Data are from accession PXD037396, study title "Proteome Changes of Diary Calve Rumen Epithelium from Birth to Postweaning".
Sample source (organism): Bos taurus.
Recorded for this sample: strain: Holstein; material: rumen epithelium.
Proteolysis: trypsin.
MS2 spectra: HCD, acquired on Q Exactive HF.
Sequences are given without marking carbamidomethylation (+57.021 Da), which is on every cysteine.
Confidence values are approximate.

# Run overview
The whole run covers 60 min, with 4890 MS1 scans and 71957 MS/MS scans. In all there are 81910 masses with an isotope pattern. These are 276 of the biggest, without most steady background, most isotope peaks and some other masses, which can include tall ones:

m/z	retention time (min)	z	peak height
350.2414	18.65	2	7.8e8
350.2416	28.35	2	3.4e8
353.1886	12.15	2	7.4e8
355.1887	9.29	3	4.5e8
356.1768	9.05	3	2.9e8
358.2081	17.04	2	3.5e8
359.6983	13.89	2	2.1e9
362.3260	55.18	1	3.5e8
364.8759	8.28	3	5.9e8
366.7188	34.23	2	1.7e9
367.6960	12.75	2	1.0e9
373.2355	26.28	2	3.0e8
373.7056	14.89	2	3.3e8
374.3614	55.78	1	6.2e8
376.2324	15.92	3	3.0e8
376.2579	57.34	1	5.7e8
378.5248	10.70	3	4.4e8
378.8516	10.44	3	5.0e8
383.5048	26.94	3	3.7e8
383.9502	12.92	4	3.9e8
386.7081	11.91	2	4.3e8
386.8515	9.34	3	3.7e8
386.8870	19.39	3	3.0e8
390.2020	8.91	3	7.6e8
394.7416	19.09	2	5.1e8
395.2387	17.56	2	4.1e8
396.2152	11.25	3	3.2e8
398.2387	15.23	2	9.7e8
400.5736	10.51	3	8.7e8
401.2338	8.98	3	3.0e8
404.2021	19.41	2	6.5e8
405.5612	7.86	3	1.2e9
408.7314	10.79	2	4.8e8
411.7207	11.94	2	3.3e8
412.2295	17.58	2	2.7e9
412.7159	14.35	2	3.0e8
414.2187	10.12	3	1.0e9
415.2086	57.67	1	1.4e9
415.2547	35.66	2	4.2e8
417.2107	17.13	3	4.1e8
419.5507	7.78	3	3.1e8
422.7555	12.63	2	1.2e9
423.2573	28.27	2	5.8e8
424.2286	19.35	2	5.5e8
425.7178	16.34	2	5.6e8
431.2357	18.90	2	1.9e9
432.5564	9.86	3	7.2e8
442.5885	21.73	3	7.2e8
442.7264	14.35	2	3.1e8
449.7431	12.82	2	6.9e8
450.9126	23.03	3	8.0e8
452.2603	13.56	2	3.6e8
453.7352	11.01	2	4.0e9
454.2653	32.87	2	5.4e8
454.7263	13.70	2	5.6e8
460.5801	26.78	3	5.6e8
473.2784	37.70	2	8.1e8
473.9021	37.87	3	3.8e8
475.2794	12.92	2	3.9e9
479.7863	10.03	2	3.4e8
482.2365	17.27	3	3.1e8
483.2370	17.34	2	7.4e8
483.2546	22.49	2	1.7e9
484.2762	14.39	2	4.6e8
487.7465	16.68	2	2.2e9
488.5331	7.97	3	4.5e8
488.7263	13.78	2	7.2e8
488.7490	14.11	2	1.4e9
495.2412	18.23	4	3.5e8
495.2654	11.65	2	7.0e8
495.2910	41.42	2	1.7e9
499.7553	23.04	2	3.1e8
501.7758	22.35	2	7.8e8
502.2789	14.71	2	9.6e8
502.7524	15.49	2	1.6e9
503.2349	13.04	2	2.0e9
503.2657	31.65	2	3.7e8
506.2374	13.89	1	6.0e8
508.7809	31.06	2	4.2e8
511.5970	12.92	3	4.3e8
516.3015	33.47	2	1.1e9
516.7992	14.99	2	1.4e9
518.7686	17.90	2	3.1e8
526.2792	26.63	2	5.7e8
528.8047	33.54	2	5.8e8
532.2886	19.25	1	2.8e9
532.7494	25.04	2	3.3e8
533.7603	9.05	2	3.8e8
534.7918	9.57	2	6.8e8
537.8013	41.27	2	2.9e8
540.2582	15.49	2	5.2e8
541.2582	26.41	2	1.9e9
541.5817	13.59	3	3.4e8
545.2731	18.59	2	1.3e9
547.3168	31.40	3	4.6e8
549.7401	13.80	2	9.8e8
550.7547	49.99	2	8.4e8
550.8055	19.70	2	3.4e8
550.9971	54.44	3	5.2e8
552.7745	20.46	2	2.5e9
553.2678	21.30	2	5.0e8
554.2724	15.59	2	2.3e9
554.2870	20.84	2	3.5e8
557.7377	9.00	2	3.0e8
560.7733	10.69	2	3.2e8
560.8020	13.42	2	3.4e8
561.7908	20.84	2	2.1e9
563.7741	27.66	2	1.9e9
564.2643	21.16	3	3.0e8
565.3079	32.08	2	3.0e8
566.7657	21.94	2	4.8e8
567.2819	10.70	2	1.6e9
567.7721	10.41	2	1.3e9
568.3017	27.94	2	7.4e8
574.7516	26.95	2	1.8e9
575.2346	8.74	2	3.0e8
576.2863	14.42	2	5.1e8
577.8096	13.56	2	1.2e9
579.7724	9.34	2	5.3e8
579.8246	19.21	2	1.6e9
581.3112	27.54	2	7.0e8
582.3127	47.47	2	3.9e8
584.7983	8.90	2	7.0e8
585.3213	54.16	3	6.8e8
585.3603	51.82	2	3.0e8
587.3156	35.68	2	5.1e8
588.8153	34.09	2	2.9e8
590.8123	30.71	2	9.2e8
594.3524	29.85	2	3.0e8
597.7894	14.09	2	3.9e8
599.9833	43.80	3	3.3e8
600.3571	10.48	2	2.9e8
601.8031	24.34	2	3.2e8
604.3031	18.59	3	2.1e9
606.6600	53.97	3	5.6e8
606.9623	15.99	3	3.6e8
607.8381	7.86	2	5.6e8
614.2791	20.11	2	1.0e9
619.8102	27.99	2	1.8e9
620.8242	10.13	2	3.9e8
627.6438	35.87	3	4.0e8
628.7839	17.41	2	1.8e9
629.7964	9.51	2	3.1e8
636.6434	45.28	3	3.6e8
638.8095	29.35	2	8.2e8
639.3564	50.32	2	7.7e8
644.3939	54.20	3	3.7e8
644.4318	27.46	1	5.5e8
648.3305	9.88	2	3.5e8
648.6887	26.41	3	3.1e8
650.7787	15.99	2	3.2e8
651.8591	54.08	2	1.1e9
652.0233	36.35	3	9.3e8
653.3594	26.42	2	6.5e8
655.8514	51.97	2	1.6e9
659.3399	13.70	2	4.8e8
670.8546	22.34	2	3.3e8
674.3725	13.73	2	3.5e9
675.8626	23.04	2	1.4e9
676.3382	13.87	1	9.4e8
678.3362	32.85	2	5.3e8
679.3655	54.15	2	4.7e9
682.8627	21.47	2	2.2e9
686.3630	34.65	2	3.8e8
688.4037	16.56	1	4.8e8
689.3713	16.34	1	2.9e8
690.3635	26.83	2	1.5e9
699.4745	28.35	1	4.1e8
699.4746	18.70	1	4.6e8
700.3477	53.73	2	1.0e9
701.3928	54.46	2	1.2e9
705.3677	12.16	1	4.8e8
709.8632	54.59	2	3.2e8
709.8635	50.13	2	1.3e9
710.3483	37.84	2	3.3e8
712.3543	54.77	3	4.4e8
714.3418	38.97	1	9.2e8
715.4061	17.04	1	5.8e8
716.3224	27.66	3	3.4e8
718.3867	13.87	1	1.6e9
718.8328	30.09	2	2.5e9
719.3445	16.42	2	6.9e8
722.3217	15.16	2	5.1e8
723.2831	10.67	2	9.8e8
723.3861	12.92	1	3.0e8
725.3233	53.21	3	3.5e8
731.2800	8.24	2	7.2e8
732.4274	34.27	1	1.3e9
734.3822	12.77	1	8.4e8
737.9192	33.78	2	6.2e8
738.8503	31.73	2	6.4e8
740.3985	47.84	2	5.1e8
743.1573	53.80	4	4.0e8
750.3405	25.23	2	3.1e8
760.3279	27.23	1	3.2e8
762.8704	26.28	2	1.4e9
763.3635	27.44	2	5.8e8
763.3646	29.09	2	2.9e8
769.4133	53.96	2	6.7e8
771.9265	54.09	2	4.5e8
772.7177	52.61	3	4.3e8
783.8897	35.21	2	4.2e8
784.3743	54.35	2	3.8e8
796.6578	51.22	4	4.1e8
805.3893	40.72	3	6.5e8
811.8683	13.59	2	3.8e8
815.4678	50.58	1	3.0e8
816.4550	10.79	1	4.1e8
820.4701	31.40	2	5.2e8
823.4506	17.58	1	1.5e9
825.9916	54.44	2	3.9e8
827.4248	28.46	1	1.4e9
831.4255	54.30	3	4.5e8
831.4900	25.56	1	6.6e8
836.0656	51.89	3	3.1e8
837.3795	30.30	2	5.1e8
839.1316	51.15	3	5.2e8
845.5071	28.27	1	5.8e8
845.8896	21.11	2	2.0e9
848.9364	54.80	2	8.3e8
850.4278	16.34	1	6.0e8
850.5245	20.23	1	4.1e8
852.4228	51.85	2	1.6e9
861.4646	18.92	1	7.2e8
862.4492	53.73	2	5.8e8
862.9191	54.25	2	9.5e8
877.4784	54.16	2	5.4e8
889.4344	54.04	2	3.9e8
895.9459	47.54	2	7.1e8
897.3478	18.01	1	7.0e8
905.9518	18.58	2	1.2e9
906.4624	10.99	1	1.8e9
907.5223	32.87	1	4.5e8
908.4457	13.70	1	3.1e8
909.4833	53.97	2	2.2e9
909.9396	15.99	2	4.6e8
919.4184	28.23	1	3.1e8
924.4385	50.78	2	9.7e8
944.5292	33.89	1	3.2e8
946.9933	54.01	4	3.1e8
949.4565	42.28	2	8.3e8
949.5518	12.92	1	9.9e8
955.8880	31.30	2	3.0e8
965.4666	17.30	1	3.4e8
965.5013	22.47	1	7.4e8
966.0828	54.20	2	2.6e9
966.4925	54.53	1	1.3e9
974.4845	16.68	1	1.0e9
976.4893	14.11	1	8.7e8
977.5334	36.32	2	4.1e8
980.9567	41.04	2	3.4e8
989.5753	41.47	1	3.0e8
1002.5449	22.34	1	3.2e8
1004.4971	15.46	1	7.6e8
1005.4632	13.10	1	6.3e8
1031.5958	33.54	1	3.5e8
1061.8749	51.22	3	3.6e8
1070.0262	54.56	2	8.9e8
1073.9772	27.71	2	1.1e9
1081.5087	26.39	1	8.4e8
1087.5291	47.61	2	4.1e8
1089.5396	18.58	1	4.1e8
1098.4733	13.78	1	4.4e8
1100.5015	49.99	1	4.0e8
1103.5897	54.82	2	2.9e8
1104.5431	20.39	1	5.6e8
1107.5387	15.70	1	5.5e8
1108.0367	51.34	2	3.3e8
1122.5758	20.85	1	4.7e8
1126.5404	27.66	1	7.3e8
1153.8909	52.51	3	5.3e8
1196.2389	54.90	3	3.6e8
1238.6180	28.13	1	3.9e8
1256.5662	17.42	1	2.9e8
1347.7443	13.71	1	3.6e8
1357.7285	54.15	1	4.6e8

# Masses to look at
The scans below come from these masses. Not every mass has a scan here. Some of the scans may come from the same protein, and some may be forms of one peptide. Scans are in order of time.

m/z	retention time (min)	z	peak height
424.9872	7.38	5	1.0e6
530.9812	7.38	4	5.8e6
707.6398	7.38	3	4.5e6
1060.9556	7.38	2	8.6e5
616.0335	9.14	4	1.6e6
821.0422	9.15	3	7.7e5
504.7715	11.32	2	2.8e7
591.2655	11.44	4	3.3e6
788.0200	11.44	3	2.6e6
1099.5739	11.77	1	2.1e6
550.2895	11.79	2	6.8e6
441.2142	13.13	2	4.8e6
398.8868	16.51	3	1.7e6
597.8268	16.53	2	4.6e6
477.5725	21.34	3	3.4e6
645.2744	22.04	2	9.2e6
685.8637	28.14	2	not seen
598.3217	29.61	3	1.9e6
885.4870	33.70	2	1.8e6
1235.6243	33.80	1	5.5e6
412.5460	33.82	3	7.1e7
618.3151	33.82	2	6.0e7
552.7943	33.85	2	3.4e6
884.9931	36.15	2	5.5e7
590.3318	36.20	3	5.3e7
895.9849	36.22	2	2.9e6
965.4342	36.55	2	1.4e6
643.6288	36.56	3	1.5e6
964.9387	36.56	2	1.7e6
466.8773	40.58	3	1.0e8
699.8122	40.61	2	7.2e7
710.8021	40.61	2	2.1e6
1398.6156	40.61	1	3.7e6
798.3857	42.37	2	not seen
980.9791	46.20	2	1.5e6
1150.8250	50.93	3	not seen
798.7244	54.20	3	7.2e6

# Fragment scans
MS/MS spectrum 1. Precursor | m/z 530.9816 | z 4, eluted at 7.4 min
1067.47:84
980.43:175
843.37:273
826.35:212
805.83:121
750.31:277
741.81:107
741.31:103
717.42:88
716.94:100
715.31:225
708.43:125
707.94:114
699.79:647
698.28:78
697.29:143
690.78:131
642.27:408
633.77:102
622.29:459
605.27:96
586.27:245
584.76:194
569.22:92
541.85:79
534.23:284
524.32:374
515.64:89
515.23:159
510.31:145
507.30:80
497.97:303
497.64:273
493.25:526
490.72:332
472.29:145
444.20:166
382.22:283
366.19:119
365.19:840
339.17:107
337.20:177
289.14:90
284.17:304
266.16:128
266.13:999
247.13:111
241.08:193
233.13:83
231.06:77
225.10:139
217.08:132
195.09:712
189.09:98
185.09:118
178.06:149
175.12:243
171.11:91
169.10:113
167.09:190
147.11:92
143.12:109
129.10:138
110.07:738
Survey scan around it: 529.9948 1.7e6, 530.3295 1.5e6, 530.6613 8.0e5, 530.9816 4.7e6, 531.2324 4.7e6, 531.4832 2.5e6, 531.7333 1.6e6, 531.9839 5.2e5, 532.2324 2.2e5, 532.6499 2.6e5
Matched peaks: b3 = 266.13; b4 = 365.19; Imm-H = 110.07; b2 = 195.09; y12++ = 699.79; b5 = 493.25; b6 = 622.29; y11++ = 642.27; y8++ = 490.72; y2 = 284.17; y9++ = 534.23; y13++ = 750.31; y7 = 843.37; y5 = 586.27; y6 = 715.31; y7-NH3 = 826.35; y10++ = 584.76; a2 = 167.09; a4 = 337.20; y8 = 980.43; y3 = 444.20; y4 = 515.23; y1-H2O = 129.10; int. TD = 217.08; y12-H2O++ = 690.78; y2-H2O = 266.16; y14-H2O++ = 805.83; b5++ = 247.13; int. AV-CO = 143.12; y13-NH3++ = 741.81; y13-H2O++ = 741.31; y11-NH3++ = 633.77; int. TS = 189.09; b6-NH3 = 605.27; y1 = 147.11; int. AV = 171.11; y9 = 1067.47; int. DD = 231.06
Candidate: GHAVQETDDTSHQEAACHK
Match confidence: 99%
Source protein: Alpha-1-antiproteinase (SERPINA1, P34955)

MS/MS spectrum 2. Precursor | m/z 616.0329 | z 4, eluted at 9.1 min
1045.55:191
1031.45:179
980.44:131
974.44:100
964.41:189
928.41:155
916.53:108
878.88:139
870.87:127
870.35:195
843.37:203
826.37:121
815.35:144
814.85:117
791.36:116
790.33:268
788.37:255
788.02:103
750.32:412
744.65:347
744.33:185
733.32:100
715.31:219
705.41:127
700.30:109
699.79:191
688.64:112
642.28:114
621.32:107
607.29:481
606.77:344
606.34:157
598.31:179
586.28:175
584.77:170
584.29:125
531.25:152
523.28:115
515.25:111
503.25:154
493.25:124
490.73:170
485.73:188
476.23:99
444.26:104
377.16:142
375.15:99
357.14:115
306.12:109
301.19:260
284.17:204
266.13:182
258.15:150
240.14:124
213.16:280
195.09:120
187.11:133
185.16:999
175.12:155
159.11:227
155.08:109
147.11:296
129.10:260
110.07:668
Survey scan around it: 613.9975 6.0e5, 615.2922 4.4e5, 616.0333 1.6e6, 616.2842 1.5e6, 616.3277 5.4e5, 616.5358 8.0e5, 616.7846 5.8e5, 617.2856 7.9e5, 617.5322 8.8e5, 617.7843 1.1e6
Against scan 1, the neutral mass is about 340.21 Da heavier. The peaks in common include that scan's y6, y7, y8, y8++, y10++, y11++, y12++ and y13++. Moved by the same mass: scan 1's b3 to 606.34 (b6 here), b4 to 705.41 (b7 here).
Matched peaks: a2 = 185.16; Imm-H = 110.07; y13++ = 750.32; y1 = 147.11; b2 = 213.16; y1-H2O = 129.10; y6 = 715.31; y2 = 284.17; y7 = 843.37; y15-NH3++ = 870.35; y12++ = 699.79; b10-H2O = 1045.55; int. HQ = 266.13; y5 = 586.28; y10++ = 584.77; y8++ = 490.73; b6 = 606.34; y16++ = 928.41; y14++ iso1 = 815.35; y15++ = 878.88; y8 = 980.44; b7 = 705.41; y7-NH3 = 826.37; int. GH = 195.09; y14++ = 814.85; b10-H2O++ = 523.28; y11++ = 642.28; y18+++ = 688.64; y4 = 515.25; y21+++ = 788.02
Candidate: VLQGHAVQETDDTSHQEAACHK
Match confidence: 99%
Source protein: Alpha-1-antiproteinase (SERPINA1, P34955)

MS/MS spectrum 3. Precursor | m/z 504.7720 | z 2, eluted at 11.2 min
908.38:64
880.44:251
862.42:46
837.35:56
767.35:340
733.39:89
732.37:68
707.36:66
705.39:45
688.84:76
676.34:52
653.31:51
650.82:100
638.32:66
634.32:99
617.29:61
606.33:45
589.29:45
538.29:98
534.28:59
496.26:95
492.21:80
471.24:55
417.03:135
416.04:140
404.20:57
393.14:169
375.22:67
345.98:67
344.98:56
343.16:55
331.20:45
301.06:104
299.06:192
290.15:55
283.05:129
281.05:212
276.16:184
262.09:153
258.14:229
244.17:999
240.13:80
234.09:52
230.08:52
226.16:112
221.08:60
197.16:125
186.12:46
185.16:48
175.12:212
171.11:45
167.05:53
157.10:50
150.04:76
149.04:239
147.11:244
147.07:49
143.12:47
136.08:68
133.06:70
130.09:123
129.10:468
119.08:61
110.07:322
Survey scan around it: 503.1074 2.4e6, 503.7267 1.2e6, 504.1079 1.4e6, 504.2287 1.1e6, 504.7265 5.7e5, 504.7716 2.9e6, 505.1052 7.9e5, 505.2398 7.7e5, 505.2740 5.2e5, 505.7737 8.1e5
Matched peaks: y1-H2O = 129.10; y6 = 767.35; y7 = 880.44; y1 = 147.11; y2-H2O = 258.14; y2 = 276.16; int. NDY = 393.14; y1-NH3 = 130.09; b5 = 634.32; y4 = 538.29; precursor-NH3++ = 496.26; b6 = 733.39; int. NDYV = 492.21; Imm-Y = 136.08; y3 = 375.22; b5-NH3 = 617.29; int. IND = 343.16; y5 = 653.31; b7 = 862.42; a5 = 606.33; a6 = 705.39
Candidate: KINDYVEK
Match confidence: 99%
Source protein: Alpha-1-antiproteinase (SERPINA1, P34955)

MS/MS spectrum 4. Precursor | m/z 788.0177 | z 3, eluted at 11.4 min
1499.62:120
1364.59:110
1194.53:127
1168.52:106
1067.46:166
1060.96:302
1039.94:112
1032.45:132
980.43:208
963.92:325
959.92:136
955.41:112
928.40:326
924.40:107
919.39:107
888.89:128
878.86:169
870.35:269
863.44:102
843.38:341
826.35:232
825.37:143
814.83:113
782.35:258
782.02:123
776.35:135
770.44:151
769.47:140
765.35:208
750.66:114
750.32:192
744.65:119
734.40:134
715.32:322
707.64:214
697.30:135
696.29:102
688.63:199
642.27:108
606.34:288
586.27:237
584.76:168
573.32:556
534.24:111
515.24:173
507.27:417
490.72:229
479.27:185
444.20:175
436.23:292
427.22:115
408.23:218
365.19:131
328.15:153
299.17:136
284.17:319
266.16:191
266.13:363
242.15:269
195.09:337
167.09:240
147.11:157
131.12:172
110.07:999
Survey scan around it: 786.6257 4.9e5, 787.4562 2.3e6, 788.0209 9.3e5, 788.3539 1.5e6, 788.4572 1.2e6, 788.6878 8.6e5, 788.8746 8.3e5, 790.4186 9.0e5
Compared with scan 2, the neutral mass is about 99.07 Da lighter. The peaks in common include scan 2's y8++, y10++, y11++, y13++, y14++, y15++, y16++ and y18+++. Moved by the same mass: that scan's b6 to 507.27 (b5 here), b7 to 606.34 (b6 here).
Matched peaks: Imm-H = 110.07; b5 = 507.27; int. HQ = 266.13; y7 = 843.38; int. GH = 195.09; y16++ = 928.40; y17++ = 963.92; y6 = 715.32; y2 = 284.17; y19++ = 1060.96; b4 = 436.23; b6 = 606.34; y15-NH3++ = 870.35; b2 = 242.15; precursor-NH3+++ = 782.35; int. GH-CO = 167.09; y5 = 586.27; y7-NH3 = 826.35; y8++ = 490.72; a4 = 408.23; y19+++ = 707.64; y8 = 980.43; y18+++ = 688.63; y13++ = 750.32; y2-H2O = 266.16; a5 = 479.27; y3 = 444.20; y4 = 515.24; y15++ = 878.86; y10++ = 584.76; y9 = 1067.46; y1 = 147.11; y7-H2O = 825.37; b18++ = 959.92; b3 = 299.17; y6-H2O = 697.30; b7 = 734.40; y18++ = 1032.45; int. GHAV = 365.19; b16++ = 888.89; b11 = 1194.53; precursor-H2O+++ = 782.02; y13 = 1499.62; y14++ = 814.83; b19++ = 1039.94; y9++ = 534.24; b13-H2O = 1364.59; y11++ = 642.27; y16-H2O++ = 919.39; b17++ = 924.40; y10 = 1168.52; b8 = 863.44
Candidate: LQGHAVQETDDTSHQEAACHK
Match confidence: 99%
Source protein: Alpha-1-antiproteinase (SERPINA1, P34955)

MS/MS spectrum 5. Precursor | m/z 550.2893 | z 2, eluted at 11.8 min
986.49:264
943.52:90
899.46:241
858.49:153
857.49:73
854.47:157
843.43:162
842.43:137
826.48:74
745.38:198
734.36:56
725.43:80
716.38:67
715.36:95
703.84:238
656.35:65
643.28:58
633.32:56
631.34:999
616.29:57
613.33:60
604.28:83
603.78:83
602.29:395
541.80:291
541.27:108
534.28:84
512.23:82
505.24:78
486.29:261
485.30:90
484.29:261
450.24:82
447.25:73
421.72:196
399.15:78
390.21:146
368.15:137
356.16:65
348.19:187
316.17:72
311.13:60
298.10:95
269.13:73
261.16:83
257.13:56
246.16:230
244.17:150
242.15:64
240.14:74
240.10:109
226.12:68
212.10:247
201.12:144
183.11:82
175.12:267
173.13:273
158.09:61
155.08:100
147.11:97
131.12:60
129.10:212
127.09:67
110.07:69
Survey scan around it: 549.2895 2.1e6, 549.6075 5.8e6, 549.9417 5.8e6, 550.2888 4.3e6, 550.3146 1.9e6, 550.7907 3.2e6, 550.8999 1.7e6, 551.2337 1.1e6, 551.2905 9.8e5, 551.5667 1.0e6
Matched peaks: y6 = 631.34; a2 = 173.13; y10 = 986.49; y9 = 899.46; y1-H2O = 129.10; y7 = 745.38; y8++ = 421.72; y3 = 348.19; b2 = 201.12; y8 = 842.43; y1 = 147.11; y5 = 534.28; y2 = 261.16; b2-H2O = 183.11; y9++ = 450.24; b3-H2O = 240.14; y4 = 447.25; int. GPN = 269.13; y6++ = 316.17; y6-H2O = 613.33
Candidate: LSGPNPSVSNK
Match confidence: 99%
Source protein: Thy-1 membrane glycoprotein (THY1, F6QMY2)

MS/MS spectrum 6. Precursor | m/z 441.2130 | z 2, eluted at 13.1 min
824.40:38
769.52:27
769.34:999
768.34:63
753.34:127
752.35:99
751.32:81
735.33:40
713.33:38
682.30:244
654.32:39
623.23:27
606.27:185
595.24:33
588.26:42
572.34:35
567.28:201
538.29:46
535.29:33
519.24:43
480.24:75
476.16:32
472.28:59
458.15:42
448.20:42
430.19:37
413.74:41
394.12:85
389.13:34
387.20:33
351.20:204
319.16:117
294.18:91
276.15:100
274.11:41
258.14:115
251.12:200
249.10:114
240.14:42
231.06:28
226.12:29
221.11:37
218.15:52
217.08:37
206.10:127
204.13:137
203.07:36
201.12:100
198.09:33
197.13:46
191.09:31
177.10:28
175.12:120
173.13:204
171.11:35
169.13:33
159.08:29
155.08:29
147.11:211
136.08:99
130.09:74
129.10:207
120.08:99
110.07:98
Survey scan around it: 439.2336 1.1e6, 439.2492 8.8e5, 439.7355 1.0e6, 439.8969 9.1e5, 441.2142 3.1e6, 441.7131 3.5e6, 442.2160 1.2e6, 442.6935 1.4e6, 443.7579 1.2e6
Compared with scan 3, the neutral mass is about 127.12 Da lighter. The peaks in common include scan 3's y1, y2 and y4. Shifted by that mass: that scan's b6 to 606.27 (b5 here).
Matched peaks: y1 = 147.11; y1-H2O = 129.10; b5 = 606.27; y2-H2O = 258.14; a2 = 201.12; y2 = 276.15; Imm-Y = 136.08; y6-NH3 = 751.32; y1-NH3 = 130.09; y6 = 768.34; y4 = 538.29; b5-H2O = 588.26; b6 = 735.33
Candidate: IN[+0.9840]DYVEK
Match confidence: 95%
Source protein: Alpha-1-antiproteinase (SERPINA1, P34955)

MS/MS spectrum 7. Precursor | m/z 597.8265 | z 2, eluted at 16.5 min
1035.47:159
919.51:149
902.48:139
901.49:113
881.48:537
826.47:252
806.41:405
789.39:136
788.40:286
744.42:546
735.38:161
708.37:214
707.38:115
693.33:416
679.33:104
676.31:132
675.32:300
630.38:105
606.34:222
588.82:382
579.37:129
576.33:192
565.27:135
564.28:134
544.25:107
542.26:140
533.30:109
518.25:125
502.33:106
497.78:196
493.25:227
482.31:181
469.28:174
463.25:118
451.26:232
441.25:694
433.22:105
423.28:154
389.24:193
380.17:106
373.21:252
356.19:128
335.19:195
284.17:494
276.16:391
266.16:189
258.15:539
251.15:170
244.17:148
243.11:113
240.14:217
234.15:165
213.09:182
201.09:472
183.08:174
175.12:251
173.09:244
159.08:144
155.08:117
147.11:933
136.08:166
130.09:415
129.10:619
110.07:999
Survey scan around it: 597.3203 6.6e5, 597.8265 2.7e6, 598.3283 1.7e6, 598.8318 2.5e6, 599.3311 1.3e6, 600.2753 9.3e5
Matched peaks: Imm-H = 110.07; y1 = 147.11; y7++ = 441.25; y1-H2O = 129.10; y6 = 744.42; y2-H2O = 258.15; y7 = 881.48; b2 = 201.09; b6 = 693.33; y1-NH3 = 130.09; b7 = 806.41; y2 = 276.16; precursor-H2O++ = 588.82; b6-H2O = 675.32; b7-H2O = 788.40; a2 = 173.09; int. IHNQ = 493.25; y8++ = 497.78; y3 = 389.24; b2-H2O = 183.08; int. IH = 251.15; b8 = 919.51; b8-NH3 = 902.48; b7-NH3 = 789.39; b5 = 565.27; b6-NH3 = 676.31; int. NQL = 356.19; b8-H2O = 901.49; int. NQ = 243.11; y9++ = 533.30; y4 = 502.33; int. HNQ = 380.17; y5 = 630.38; b4-H2O = 433.22
Candidate: EAIHNQLLEK
Match confidence: 99%
Source protein: Prefoldin subunit 1 (PFDN1, Q3SZE2)

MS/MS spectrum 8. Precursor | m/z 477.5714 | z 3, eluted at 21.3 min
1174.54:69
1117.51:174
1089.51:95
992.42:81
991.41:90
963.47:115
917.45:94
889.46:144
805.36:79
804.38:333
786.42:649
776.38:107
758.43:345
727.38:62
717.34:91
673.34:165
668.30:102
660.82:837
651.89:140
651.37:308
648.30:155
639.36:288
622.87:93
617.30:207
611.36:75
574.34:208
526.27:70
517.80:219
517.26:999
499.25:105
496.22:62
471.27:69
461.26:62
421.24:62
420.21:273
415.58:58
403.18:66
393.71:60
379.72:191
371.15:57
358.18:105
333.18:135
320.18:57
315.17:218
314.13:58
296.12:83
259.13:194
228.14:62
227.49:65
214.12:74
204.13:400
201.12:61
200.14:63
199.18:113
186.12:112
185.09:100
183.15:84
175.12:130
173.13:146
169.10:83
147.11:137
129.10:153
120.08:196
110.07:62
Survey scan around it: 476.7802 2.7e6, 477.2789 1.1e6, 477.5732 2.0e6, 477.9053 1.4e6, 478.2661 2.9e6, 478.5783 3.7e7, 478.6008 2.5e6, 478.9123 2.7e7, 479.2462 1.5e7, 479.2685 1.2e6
Matched peaks: y1 = 175.12; a2 = 186.12; y5 = 668.30; y8 = 991.41; y6 = 805.36; b2 = 214.12; y6++ = 403.18; Imm-H = 110.07; y8++ = 496.22
Candidate: VNLIGEHTDYNR
Match confidence: 90%
Source protein: Galactokinase (GALK1, A6H768)

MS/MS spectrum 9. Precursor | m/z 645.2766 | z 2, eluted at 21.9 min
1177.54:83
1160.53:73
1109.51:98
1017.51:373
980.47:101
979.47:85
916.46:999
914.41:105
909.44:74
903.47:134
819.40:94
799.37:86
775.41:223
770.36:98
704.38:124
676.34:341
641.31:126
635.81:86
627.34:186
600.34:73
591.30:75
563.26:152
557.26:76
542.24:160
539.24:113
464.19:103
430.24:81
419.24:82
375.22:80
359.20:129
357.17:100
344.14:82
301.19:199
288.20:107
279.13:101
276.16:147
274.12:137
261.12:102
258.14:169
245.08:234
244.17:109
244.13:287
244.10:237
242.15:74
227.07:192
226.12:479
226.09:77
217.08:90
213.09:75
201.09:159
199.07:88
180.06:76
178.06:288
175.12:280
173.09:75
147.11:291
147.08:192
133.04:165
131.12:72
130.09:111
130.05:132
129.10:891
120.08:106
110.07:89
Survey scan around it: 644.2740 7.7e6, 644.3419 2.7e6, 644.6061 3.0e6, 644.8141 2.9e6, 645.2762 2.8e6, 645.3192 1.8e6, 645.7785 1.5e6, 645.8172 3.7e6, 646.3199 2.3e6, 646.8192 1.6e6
Matched peaks: y2-NH3 = 244.10; y1 = 147.08; b2 = 201.09; y1-NH3 = 130.05; b5-H2O = 539.24; y2 = 261.12; b5 = 557.26; a2 = 173.09; y10 = 1160.53
Candidate: EALQDVEDENQ
Match confidence: 90%
Source protein: 14-3-3 protein epsilon (YWHAE, P62261)

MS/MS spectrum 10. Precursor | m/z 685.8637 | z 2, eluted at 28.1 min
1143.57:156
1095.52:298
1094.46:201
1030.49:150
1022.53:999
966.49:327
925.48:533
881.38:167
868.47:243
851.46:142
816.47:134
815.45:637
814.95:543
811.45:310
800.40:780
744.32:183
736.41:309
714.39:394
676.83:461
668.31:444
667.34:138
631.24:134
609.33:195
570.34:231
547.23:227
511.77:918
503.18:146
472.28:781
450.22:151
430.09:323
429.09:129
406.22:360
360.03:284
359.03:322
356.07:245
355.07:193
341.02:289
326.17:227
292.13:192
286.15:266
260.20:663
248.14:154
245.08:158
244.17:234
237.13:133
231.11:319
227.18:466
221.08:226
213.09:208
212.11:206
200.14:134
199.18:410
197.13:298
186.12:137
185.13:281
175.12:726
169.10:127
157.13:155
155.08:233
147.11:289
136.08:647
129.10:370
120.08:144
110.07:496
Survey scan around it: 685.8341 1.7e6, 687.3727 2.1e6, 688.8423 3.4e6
Matched peaks: y10 = 1022.53; y10++ = 511.77; y1 = 175.12; Imm-Y = 136.08; y9 = 925.48; y6 = 714.39; y7++ = 406.22; y7 = 811.45; b2 = 185.13; y8 = 868.47; a2 = 157.13
Candidate: ALYPGGPPSNQLR picked at isotope +1
Match confidence: 99%
Source protein: Uroplakin-3b-like protein 1 (UPK3BL1, A6QQ85)

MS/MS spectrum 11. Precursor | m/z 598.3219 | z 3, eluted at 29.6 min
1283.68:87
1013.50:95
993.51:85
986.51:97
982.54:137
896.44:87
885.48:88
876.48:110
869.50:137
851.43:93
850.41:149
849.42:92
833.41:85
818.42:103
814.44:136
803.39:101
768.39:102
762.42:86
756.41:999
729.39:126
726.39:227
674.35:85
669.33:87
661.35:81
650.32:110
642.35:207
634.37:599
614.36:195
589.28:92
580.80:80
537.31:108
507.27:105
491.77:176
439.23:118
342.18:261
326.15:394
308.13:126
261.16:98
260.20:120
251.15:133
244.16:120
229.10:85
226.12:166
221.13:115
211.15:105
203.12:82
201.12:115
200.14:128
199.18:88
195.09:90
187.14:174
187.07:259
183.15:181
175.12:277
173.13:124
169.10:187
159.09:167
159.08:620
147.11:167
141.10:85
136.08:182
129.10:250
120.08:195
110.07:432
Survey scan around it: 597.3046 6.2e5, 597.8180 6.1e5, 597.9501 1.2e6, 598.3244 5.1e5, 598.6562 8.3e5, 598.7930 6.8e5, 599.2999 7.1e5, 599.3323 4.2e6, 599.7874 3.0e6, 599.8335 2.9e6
Matched peaks: y6 = 634.37; Imm-H = 110.07; y1 = 175.12; b3 = 342.18; y14++ = 726.39; y12++ = 642.35; b4 = 439.23; int. PSISHQ = 650.32; y5 = 537.31; y9 = 986.51; y12 = 1283.68; y7 = 762.42; b2 = 229.10
Candidate: MPLPAPSISHQPPPAPR
Match confidence: 99%
Source protein: YLP motif-containing protein 1 (YLPM1, E1BGC5)

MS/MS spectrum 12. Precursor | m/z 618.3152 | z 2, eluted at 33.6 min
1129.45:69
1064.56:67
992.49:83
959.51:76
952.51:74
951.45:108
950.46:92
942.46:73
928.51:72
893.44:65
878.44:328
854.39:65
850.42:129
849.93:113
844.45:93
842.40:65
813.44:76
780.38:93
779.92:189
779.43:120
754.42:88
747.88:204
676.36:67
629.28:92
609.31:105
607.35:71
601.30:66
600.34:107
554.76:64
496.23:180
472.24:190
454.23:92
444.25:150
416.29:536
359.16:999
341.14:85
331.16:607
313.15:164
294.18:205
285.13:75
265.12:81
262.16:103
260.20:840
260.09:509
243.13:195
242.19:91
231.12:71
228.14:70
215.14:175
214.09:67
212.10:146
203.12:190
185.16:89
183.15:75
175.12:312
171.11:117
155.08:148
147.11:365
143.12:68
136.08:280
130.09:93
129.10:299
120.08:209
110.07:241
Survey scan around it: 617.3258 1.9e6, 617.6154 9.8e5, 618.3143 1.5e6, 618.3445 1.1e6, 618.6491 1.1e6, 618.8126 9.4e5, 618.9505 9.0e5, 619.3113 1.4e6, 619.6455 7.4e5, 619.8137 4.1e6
Matched peaks: y1 = 147.11; y1-H2O = 129.10; Imm-H = 110.07; Imm-F = 120.08; y2 = 294.18; a2 = 203.12; precursor-H2O++ = 609.31; y1-NH3 = 130.09; b5 = 629.28; y6 = 754.42; b8 = 942.46; b2 = 231.12; y5 = 607.35; a5 = 601.30
Candidate: MVNHFIAEFK
Match confidence: 99%
Source protein: Heat shock cognate 71 kDa protein (HSPA8, P19120)

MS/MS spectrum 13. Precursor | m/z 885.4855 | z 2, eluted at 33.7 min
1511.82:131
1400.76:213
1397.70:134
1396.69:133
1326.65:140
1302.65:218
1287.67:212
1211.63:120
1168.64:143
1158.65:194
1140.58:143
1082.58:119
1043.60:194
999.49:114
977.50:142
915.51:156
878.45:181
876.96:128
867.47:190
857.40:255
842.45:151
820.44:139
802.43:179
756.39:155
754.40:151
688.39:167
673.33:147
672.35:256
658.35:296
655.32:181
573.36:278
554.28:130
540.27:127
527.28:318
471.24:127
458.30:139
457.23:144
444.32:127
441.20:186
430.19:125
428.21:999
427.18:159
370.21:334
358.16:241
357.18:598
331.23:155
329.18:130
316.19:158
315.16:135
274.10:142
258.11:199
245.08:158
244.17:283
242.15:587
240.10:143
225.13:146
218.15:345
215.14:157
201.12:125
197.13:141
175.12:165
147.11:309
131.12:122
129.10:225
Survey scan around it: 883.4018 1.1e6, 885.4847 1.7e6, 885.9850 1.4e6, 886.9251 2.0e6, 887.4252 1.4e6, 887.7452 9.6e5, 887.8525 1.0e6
Matched peaks: b2 = 242.15; y2 = 218.15; b3 = 370.21; y1 = 147.11; y5 = 573.36; int. LED = 358.16; y1-H2O = 129.10; y12 = 1400.76; y11 = 1287.67; y9 = 1043.60; y10 = 1158.65; b11-NH3++ = 655.32; y7 = 802.43; y6 = 688.39; y8 = 915.51; y3 = 331.23; b2-NH3 = 225.13; b11 = 1326.65; y14-NH3++ = 820.44; precursor-NH3++ = 876.96; y4 = 444.32; int. N[+0.9840]ELL = 471.24; y2-NH3 = 201.12; b9 = 1082.58
Candidate: LQQLEDKLNN[+0.9840]ELLAK
Match confidence: 99%
Source protein: Alpha-1-antiproteinase (SERPINA1, P34955)

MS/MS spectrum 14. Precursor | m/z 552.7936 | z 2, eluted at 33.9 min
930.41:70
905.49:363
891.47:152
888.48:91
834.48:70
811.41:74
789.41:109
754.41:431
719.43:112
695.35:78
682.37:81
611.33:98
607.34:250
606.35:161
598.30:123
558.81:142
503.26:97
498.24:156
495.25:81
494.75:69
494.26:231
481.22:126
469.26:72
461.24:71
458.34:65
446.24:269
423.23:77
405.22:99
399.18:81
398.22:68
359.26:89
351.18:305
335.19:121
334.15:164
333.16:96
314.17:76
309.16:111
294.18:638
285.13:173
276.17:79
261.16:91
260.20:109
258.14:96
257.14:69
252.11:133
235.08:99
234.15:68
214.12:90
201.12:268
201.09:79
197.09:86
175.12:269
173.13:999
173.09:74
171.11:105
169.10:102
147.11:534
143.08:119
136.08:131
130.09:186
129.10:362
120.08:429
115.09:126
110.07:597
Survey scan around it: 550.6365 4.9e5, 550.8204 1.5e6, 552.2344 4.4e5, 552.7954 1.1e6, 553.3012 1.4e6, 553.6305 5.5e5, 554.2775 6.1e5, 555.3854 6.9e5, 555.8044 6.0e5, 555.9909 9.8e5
Relative to scan 12, this peptide measures about 131.04 Da lighter. Shared peaks include scan 12's y1, y2, y5 and y6. Moved by the same mass: that scan's b5 to 498.24 (b4 here), b8 to 811.41 (b7 here).
Matched peaks: y2 = 294.18; Imm-H = 110.07; y1 = 147.11; y6 = 754.41; Imm-F = 120.08; y1-H2O = 129.10; b3 = 351.18; y7++ = 446.24; y5 = 607.34; y4 = 494.26; y1-NH3 = 130.09; int. HF = 285.13; b3-NH3 = 334.15; b4 = 498.24; y7 = 891.47; int. NH = 252.11; b4-NH3 = 481.22; y3-H2O = 405.22; b5 = 611.33; y8++ = 503.26; b3-H2O = 333.16; int. FI = 261.16; b2 = 214.12; b2-NH3 = 197.09; int. NHF = 399.18; b6 = 682.37; y8-NH3++ iso1 = 495.25; int. AE = 201.09; y2-H2O = 276.17; y3 = 423.23; int. IAE = 314.17; int. AE-CO = 173.09; b7 = 811.41; int. HFIA = 469.26; int. FIAE = 461.24; y8-NH3++ = 494.75; int. HF-CO = 257.14; int. HFI = 398.22
Candidate: VNHFIAEFK
Match confidence: 99%
Source protein: Heat shock cognate 71 kDa protein (HSPA8, P19120)

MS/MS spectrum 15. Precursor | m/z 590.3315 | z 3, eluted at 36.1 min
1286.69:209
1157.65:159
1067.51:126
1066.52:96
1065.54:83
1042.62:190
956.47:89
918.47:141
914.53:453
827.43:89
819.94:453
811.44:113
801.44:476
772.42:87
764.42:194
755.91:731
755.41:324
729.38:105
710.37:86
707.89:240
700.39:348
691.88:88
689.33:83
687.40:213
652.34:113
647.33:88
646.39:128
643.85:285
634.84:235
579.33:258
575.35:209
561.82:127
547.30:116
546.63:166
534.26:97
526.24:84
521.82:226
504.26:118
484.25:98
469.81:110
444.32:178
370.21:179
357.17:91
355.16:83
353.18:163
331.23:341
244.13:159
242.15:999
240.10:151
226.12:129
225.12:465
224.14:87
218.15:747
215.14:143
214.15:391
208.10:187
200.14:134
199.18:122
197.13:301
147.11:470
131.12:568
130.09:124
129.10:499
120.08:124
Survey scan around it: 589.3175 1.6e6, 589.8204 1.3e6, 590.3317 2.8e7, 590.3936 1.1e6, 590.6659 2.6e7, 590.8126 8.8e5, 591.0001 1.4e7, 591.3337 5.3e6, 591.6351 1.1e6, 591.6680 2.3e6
Compared with scan 13, this peptide measures about 0.98 Da lighter. Recurring here: scan 13's b2, b3, y1, y2, y3 and y4. Shifted by that mass: scan 13's y6 to 687.40, y7 to 801.44, y8 to 914.53, y9 to 1042.62, y10 to 1157.65.
Matched peaks: b2 = 242.15; y2 = 218.15; y13-NH3++ = 755.91; y1-H2O = 129.10; y7 = 801.44; y1 = 147.11; b2-NH3 = 225.12; y14-NH3++ = 819.94; y8 = 914.53; a2 = 214.15; y12++ = 700.39; y3 = 331.23; y13-H2O++ = 755.41; y11++ = 643.85; y10++ = 579.33; y11-H2O++ = 634.84; y9++ = 521.82; y6 = 687.40; y11 = 1286.69; y13++ = 764.42; y9 = 1042.62; b3 = 370.21; y4 = 444.32; b3-NH3 = 353.18; y10 = 1157.65; y2-H2O = 200.14; y1-NH3 = 130.09; int. NEL = 357.17; y12-NH3++ = 691.88; b2-H2O = 224.14
Candidate: LQQLEDKLNNELLAK
Match confidence: 99%
Source protein: Alpha-1-antiproteinase (SERPINA1, P34955)

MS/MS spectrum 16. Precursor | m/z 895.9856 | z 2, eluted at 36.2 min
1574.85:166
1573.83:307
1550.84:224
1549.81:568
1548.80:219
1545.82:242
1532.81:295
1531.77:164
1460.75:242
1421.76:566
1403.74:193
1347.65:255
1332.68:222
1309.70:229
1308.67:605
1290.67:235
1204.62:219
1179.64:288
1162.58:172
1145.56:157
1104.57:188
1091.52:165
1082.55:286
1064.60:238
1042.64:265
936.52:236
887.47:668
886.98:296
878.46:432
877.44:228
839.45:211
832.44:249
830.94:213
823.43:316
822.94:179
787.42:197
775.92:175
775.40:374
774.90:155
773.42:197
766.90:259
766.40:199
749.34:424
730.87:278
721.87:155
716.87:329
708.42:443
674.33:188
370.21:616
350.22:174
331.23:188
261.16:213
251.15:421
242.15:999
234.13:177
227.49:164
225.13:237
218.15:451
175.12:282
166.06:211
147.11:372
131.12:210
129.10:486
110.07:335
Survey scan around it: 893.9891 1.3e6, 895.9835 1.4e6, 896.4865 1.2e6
Compared with scan 15, the neutral mass is about 21.98 Da heavier. The peaks in common include scan 15's b2, b3, y1, y2, y3 and y9. Moved by the same mass, divided by the ion's charge: that scan's y10 to 1179.64, y11 to 1308.67, y13++ to 775.40.
Matched peaks: b2 = 242.15; precursor-NH3++ = 887.47; b3 = 370.21; y11 = 1308.67; y13 = 1549.81; y12 = 1421.76; y1-H2O = 129.10; y2 = 218.15; b6 = 749.34; y13++ = 775.40; y1 = 147.11; b14++ iso1 = 823.43; b13 = 1573.83; precursor-H2O++ = 886.98; y13-NH3 = 1532.81; y10 = 1179.64; b12++ = 730.87; y9 = 1042.64; y13-NH3++ = 766.90; b11 = 1347.65; b12 = 1460.75; a13 = 1545.82; b2-NH3 = 225.13; y11-H2O = 1290.67; b7 = 877.44; y14-NH3++ = 830.94; y14++ = 839.45; y13-H2O++ = 766.40; b13++ = 787.42; y12-H2O = 1403.74; b9 = 1104.57; y3 = 331.23; b11++ = 674.33; b14++ = 822.94; b12-H2O++ = 721.87
Candidate: LQQLEDKLNNELLAK plus a sodium ion in place of a proton (+21.982 Da), site not determined
Match confidence: 90%
Source protein: Alpha-1-antiproteinase (SERPINA1, P34955)

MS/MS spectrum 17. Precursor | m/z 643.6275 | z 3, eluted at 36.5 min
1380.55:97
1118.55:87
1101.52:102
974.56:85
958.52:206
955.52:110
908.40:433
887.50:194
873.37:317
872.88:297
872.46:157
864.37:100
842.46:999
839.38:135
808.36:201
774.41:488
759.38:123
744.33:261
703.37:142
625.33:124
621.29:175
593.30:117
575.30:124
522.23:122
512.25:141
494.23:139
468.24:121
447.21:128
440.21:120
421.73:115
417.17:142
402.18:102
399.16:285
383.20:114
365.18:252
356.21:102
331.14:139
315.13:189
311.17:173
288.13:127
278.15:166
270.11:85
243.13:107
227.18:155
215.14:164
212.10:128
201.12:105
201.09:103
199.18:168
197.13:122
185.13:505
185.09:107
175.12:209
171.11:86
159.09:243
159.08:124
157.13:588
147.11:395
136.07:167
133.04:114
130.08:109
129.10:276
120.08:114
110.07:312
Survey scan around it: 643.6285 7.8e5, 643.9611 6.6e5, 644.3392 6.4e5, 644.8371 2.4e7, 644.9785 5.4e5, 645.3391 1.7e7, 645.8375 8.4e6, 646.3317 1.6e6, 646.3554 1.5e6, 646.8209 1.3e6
Matched peaks: a2 = 157.13; b2 = 185.13; y15++ = 908.40; y1 = 147.11; y14++ = 872.88; y1-H2O = 129.10; y12++ = 744.33; y3 = 365.18; y13++ = 808.36; Imm-Y = 136.07; y2 = 278.15; y4 = 494.23; y5 = 593.30; y1-NH3 = 130.08; y14-NH3++ = 864.37
Candidate: LAEQAERYDEMVESMK
Match confidence: 99%
Source protein: 14-3-3 protein epsilon (YWHAE, P62261)

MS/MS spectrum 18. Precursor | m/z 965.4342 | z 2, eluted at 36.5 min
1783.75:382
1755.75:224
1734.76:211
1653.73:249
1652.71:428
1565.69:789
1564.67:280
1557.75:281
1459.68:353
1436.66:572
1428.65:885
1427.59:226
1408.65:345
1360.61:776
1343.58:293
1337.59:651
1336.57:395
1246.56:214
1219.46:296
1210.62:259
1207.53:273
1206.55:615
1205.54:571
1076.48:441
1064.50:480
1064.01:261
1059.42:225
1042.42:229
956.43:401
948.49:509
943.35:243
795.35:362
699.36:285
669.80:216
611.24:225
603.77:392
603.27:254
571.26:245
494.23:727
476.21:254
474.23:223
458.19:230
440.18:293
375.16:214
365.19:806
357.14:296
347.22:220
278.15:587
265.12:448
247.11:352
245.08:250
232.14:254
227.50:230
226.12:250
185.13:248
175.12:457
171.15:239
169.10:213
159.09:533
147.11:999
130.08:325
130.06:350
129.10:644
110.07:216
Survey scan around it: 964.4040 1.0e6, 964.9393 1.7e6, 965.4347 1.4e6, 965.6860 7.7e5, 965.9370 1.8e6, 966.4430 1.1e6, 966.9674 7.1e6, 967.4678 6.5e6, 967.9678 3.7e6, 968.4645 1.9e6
Against scan 17, the neutral mass is about 0.99 Da heavier. Recurring here: scan 17's b2, y1, y2, y3 and y4.
Matched peaks: y1 = 147.11; y3 = 365.19; b13 = 1565.69; y4 = 494.23; b11 = 1337.59; y1-H2O = 129.10; b10 = 1206.55; y2 = 278.15; b12 = 1436.66; b14 = 1652.71; precursor-H2O++ = 956.43; b10++ = 603.77; b15 = 1783.75; a12 = 1408.65; y1-NH3 = 130.08; y4-H2O = 476.21; b2 = 185.13
Candidate: LAEQ[+0.9840]AERYDEMVESMK
Match confidence: 65%
Also possible: another sequence or form - 35%
Source protein: 14-3-3 protein epsilon (YWHAE, P62261), if the peptide is right

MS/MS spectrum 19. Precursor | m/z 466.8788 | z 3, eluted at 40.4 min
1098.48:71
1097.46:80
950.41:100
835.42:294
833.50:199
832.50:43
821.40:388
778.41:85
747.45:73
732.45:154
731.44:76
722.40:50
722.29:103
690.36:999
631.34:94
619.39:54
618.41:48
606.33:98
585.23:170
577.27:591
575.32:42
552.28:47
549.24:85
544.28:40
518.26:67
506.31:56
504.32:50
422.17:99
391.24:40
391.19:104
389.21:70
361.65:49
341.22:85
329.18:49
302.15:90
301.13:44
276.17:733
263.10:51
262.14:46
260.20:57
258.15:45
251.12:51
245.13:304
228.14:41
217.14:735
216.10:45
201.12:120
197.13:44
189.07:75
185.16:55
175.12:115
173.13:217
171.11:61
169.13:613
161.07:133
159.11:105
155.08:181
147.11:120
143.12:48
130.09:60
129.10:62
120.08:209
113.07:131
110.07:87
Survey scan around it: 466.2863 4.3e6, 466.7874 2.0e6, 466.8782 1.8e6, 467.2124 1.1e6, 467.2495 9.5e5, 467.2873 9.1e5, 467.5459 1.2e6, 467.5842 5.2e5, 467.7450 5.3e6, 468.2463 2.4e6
Matched peaks: Imm-F = 120.08; y4 = 585.23; y1 = 147.11; y5 = 722.29; y7 = 950.41; y3 = 422.17; b3 = 302.15; Imm-H = 110.07; y8++ = 549.24; y8 = 1097.46; y1-H2O = 129.10; b2 = 171.11; y1-NH3 = 130.09; y5++ = 361.65; a2 = 143.12; y2 = 262.14
Candidate: LGMFDLHYCDK
Match confidence: 99%
Source protein: Alpha-1-antiproteinase (SERPINA1, P34955)

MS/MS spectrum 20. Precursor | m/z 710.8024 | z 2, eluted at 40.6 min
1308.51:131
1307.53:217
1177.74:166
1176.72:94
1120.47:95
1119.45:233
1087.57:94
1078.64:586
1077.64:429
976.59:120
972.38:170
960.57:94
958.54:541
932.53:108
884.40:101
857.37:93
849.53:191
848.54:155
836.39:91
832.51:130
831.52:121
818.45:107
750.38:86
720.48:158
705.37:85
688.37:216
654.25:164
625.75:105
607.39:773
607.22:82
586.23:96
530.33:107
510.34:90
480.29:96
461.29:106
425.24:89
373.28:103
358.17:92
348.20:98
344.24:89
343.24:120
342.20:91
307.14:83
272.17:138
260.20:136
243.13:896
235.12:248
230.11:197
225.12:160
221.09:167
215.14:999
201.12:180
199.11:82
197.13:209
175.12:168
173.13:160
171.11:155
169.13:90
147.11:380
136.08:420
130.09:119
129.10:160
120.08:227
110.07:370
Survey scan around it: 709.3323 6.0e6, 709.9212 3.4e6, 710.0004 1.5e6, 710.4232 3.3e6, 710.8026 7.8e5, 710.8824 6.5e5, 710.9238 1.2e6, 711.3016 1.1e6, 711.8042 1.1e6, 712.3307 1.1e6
Relative to scan 19, the neutral mass is about 21.98 Da heavier. The peaks in common include that scan's b2 and y1. Moved by the same mass: scan 19's y4 to 607.22, y7 to 972.38, y8 to 1119.45.
Matched peaks: Imm-Y = 136.08; y1 = 147.11; Imm-H = 110.07; y8 = 1119.45; Imm-F = 120.08; y10 = 1307.53; y7 = 972.38; y10++ = 654.25; y1-H2O = 129.10; b2 = 171.11; y1-NH3 = 130.09; y9++ = 625.75; y6 = 857.37; y4 = 607.22
Candidate: LGMFDLHYCDK plus a sodium ion in place of a proton (+21.982 Da), site not determined
Match confidence: 90%
Source protein: Alpha-1-antiproteinase (SERPINA1, P34955)

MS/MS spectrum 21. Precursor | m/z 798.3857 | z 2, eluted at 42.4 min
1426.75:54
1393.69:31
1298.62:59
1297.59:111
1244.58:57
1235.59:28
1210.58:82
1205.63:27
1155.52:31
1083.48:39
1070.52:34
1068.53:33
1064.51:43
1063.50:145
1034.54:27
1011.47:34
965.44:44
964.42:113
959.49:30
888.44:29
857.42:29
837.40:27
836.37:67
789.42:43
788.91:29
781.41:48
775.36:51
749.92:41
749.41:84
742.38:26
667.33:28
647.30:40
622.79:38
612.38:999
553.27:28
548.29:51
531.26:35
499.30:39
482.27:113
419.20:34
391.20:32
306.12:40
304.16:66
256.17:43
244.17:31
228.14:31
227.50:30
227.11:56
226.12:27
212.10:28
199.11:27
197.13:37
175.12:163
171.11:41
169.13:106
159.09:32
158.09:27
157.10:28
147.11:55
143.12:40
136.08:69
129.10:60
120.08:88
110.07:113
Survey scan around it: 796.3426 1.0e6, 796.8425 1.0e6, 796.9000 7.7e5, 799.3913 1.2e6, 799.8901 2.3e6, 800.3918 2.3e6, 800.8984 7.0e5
Matched peaks: y1 = 175.12; y8 = 1063.50; y7 = 964.42; y10 = 1297.59; Imm-F = 120.08; y9 = 1210.58; y6 = 836.37; y2 = 304.16; y4 = 548.29; b2 = 171.11; a2 = 143.12; y4-NH3 = 531.26; y1-NH3 = 158.09; b7-H2O = 742.38
Candidate: GLQSFVQCQPFER
Match confidence: 99%
Source protein: E3 ubiquitin-protein ligase HUWE1 (HUWE1, A0AAA9SGA6)

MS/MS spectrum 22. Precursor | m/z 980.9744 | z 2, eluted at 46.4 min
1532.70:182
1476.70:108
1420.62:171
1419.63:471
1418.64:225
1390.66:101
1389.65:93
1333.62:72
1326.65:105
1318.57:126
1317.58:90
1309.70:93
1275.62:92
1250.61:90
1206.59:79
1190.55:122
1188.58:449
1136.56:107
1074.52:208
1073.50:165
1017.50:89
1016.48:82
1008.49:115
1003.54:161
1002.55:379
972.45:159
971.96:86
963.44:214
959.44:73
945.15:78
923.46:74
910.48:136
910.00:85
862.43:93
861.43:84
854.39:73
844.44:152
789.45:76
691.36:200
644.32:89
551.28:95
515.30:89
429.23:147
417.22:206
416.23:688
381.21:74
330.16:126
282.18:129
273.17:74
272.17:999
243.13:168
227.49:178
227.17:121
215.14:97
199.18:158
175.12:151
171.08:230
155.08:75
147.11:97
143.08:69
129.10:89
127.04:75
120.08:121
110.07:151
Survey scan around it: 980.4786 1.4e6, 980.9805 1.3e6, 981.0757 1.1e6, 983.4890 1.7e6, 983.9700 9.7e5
Matched peaks: y2 = 272.17; y10 = 1188.58; y9-NH3 = 1074.52; precursor-NH3++ = 972.45; a2 = 199.18; y1 = 175.12; Imm-F = 120.08; b2 = 227.17; y14 = 1476.70; y13 iso1 = 1390.66; y13 = 1389.65; y11 = 1275.62; precursor-H2O++ = 971.96
Candidate: LLEESGGSPSEVFEIDPR
Match confidence: 90%
Also possible: VSLEITEDGGDSIEVPGSR picked at isotope +1 - 5%
Source protein: Cadherin EGF LAG seven-pass G-type receptor 2 (CELSR2, G3MXZ5)

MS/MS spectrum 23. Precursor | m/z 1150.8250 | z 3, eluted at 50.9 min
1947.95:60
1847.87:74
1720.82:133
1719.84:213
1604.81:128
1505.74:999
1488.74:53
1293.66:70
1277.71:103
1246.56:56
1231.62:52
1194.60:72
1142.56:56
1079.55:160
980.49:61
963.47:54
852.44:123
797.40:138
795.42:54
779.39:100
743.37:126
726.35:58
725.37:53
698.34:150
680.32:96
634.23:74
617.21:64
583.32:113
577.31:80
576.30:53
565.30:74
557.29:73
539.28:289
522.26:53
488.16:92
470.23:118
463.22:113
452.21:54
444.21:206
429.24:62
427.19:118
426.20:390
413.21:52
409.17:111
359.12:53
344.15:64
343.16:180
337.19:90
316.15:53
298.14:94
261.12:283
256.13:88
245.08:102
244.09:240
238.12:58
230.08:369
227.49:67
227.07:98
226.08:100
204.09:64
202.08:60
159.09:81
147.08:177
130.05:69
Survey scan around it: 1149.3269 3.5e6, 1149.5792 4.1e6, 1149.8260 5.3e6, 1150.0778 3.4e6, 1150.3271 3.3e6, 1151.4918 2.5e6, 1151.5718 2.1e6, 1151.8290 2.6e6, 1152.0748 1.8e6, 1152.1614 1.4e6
Matched peaks: nothing assigned
Candidate: unknown

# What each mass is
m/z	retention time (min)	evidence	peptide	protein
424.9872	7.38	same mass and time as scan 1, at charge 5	GHAVQETDDTSHQEAACHK	SERPINA1
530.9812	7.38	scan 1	GHAVQETDDTSHQEAACHK	SERPINA1
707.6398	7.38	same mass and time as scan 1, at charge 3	GHAVQETDDTSHQEAACHK	SERPINA1
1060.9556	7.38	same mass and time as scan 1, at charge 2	GHAVQETDDTSHQEAACHK	SERPINA1
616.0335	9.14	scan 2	VLQGHAVQETDDTSHQEAACHK	SERPINA1
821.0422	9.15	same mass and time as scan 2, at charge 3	VLQGHAVQETDDTSHQEAACHK	SERPINA1
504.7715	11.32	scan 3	KINDYVEK	SERPINA1
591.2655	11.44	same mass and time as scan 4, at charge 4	LQGHAVQETDDTSHQEAACHK	SERPINA1
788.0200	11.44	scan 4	LQGHAVQETDDTSHQEAACHK	SERPINA1
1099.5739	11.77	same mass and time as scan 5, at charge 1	LSGPNPSVSNK	THY1
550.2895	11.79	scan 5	LSGPNPSVSNK	THY1
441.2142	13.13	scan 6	IN[+0.9840]DYVEK	SERPINA1
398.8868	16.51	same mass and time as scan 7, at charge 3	EAIHNQLLEK	PFDN1
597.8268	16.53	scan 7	EAIHNQLLEK	PFDN1
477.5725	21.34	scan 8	VNLIGEHTDYNR	GALK1
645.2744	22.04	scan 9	EALQDVEDENQ	YWHAE
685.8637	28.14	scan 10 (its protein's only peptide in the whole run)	ALYPGGPPSNQLR picked at isotope +1	UPK3BL1 (rests on one peptide)
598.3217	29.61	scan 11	MPLPAPSISHQPPPAPR	YLPM1
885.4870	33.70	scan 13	LQQLEDKLNN[+0.9840]ELLAK	SERPINA1
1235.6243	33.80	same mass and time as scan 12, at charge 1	MVNHFIAEFK	HSPA8
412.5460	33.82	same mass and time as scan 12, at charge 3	MVNHFIAEFK	HSPA8
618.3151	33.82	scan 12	MVNHFIAEFK	HSPA8
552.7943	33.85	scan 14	VNHFIAEFK	HSPA8
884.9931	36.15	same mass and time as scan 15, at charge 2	LQQLEDKLNNELLAK	SERPINA1
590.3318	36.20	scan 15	LQQLEDKLNNELLAK	SERPINA1
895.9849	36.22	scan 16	LQQLEDKLNNELLAK, carrying a sodium ion in place of a proton (+21.982 Da) at an undetermined site	SERPINA1
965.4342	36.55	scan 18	LAEQ[+0.9840]AERYDEMVESMK (uncertain)	YWHAE, if the peptide is right
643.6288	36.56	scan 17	LAEQAERYDEMVESMK	YWHAE
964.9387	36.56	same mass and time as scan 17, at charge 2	LAEQAERYDEMVESMK	YWHAE
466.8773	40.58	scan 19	LGMFDLHYCDK	SERPINA1
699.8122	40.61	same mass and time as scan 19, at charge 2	LGMFDLHYCDK	SERPINA1
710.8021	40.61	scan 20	LGMFDLHYCDK with a sodium ion in place of a proton (+21.982 Da); the site is not settled	SERPINA1
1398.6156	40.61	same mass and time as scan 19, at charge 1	LGMFDLHYCDK	SERPINA1
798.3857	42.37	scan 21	GLQSFVQCQPFER	HUWE1
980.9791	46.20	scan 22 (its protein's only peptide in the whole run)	LLEESGGSPSEVFEIDPR	CELSR2 (rests on one peptide)
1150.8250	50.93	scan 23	not assigned	-
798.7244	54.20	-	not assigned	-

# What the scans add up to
- Scans 1, 2, 3, 4, 6, 13, 15, 16, 19 and 20: 7 peptides of Alpha-1-antiproteinase (SERPINA1, P34955). These scans cover residues 26-47, 178-185, 246-256 and 282-296 of its 416 residues.
- Scans 9 and 17: 2 peptides of 14-3-3 protein epsilon (YWHAE, P62261). These scans cover residues 13-28 and 245-255 of its 255 residues. Scan 18 may belong here too.
- Scans 12 and 14: 2 peptides of Heat shock cognate 71 kDa protein (HSPA8, P19120). These scans cover residues 237-246 of its 650 residues.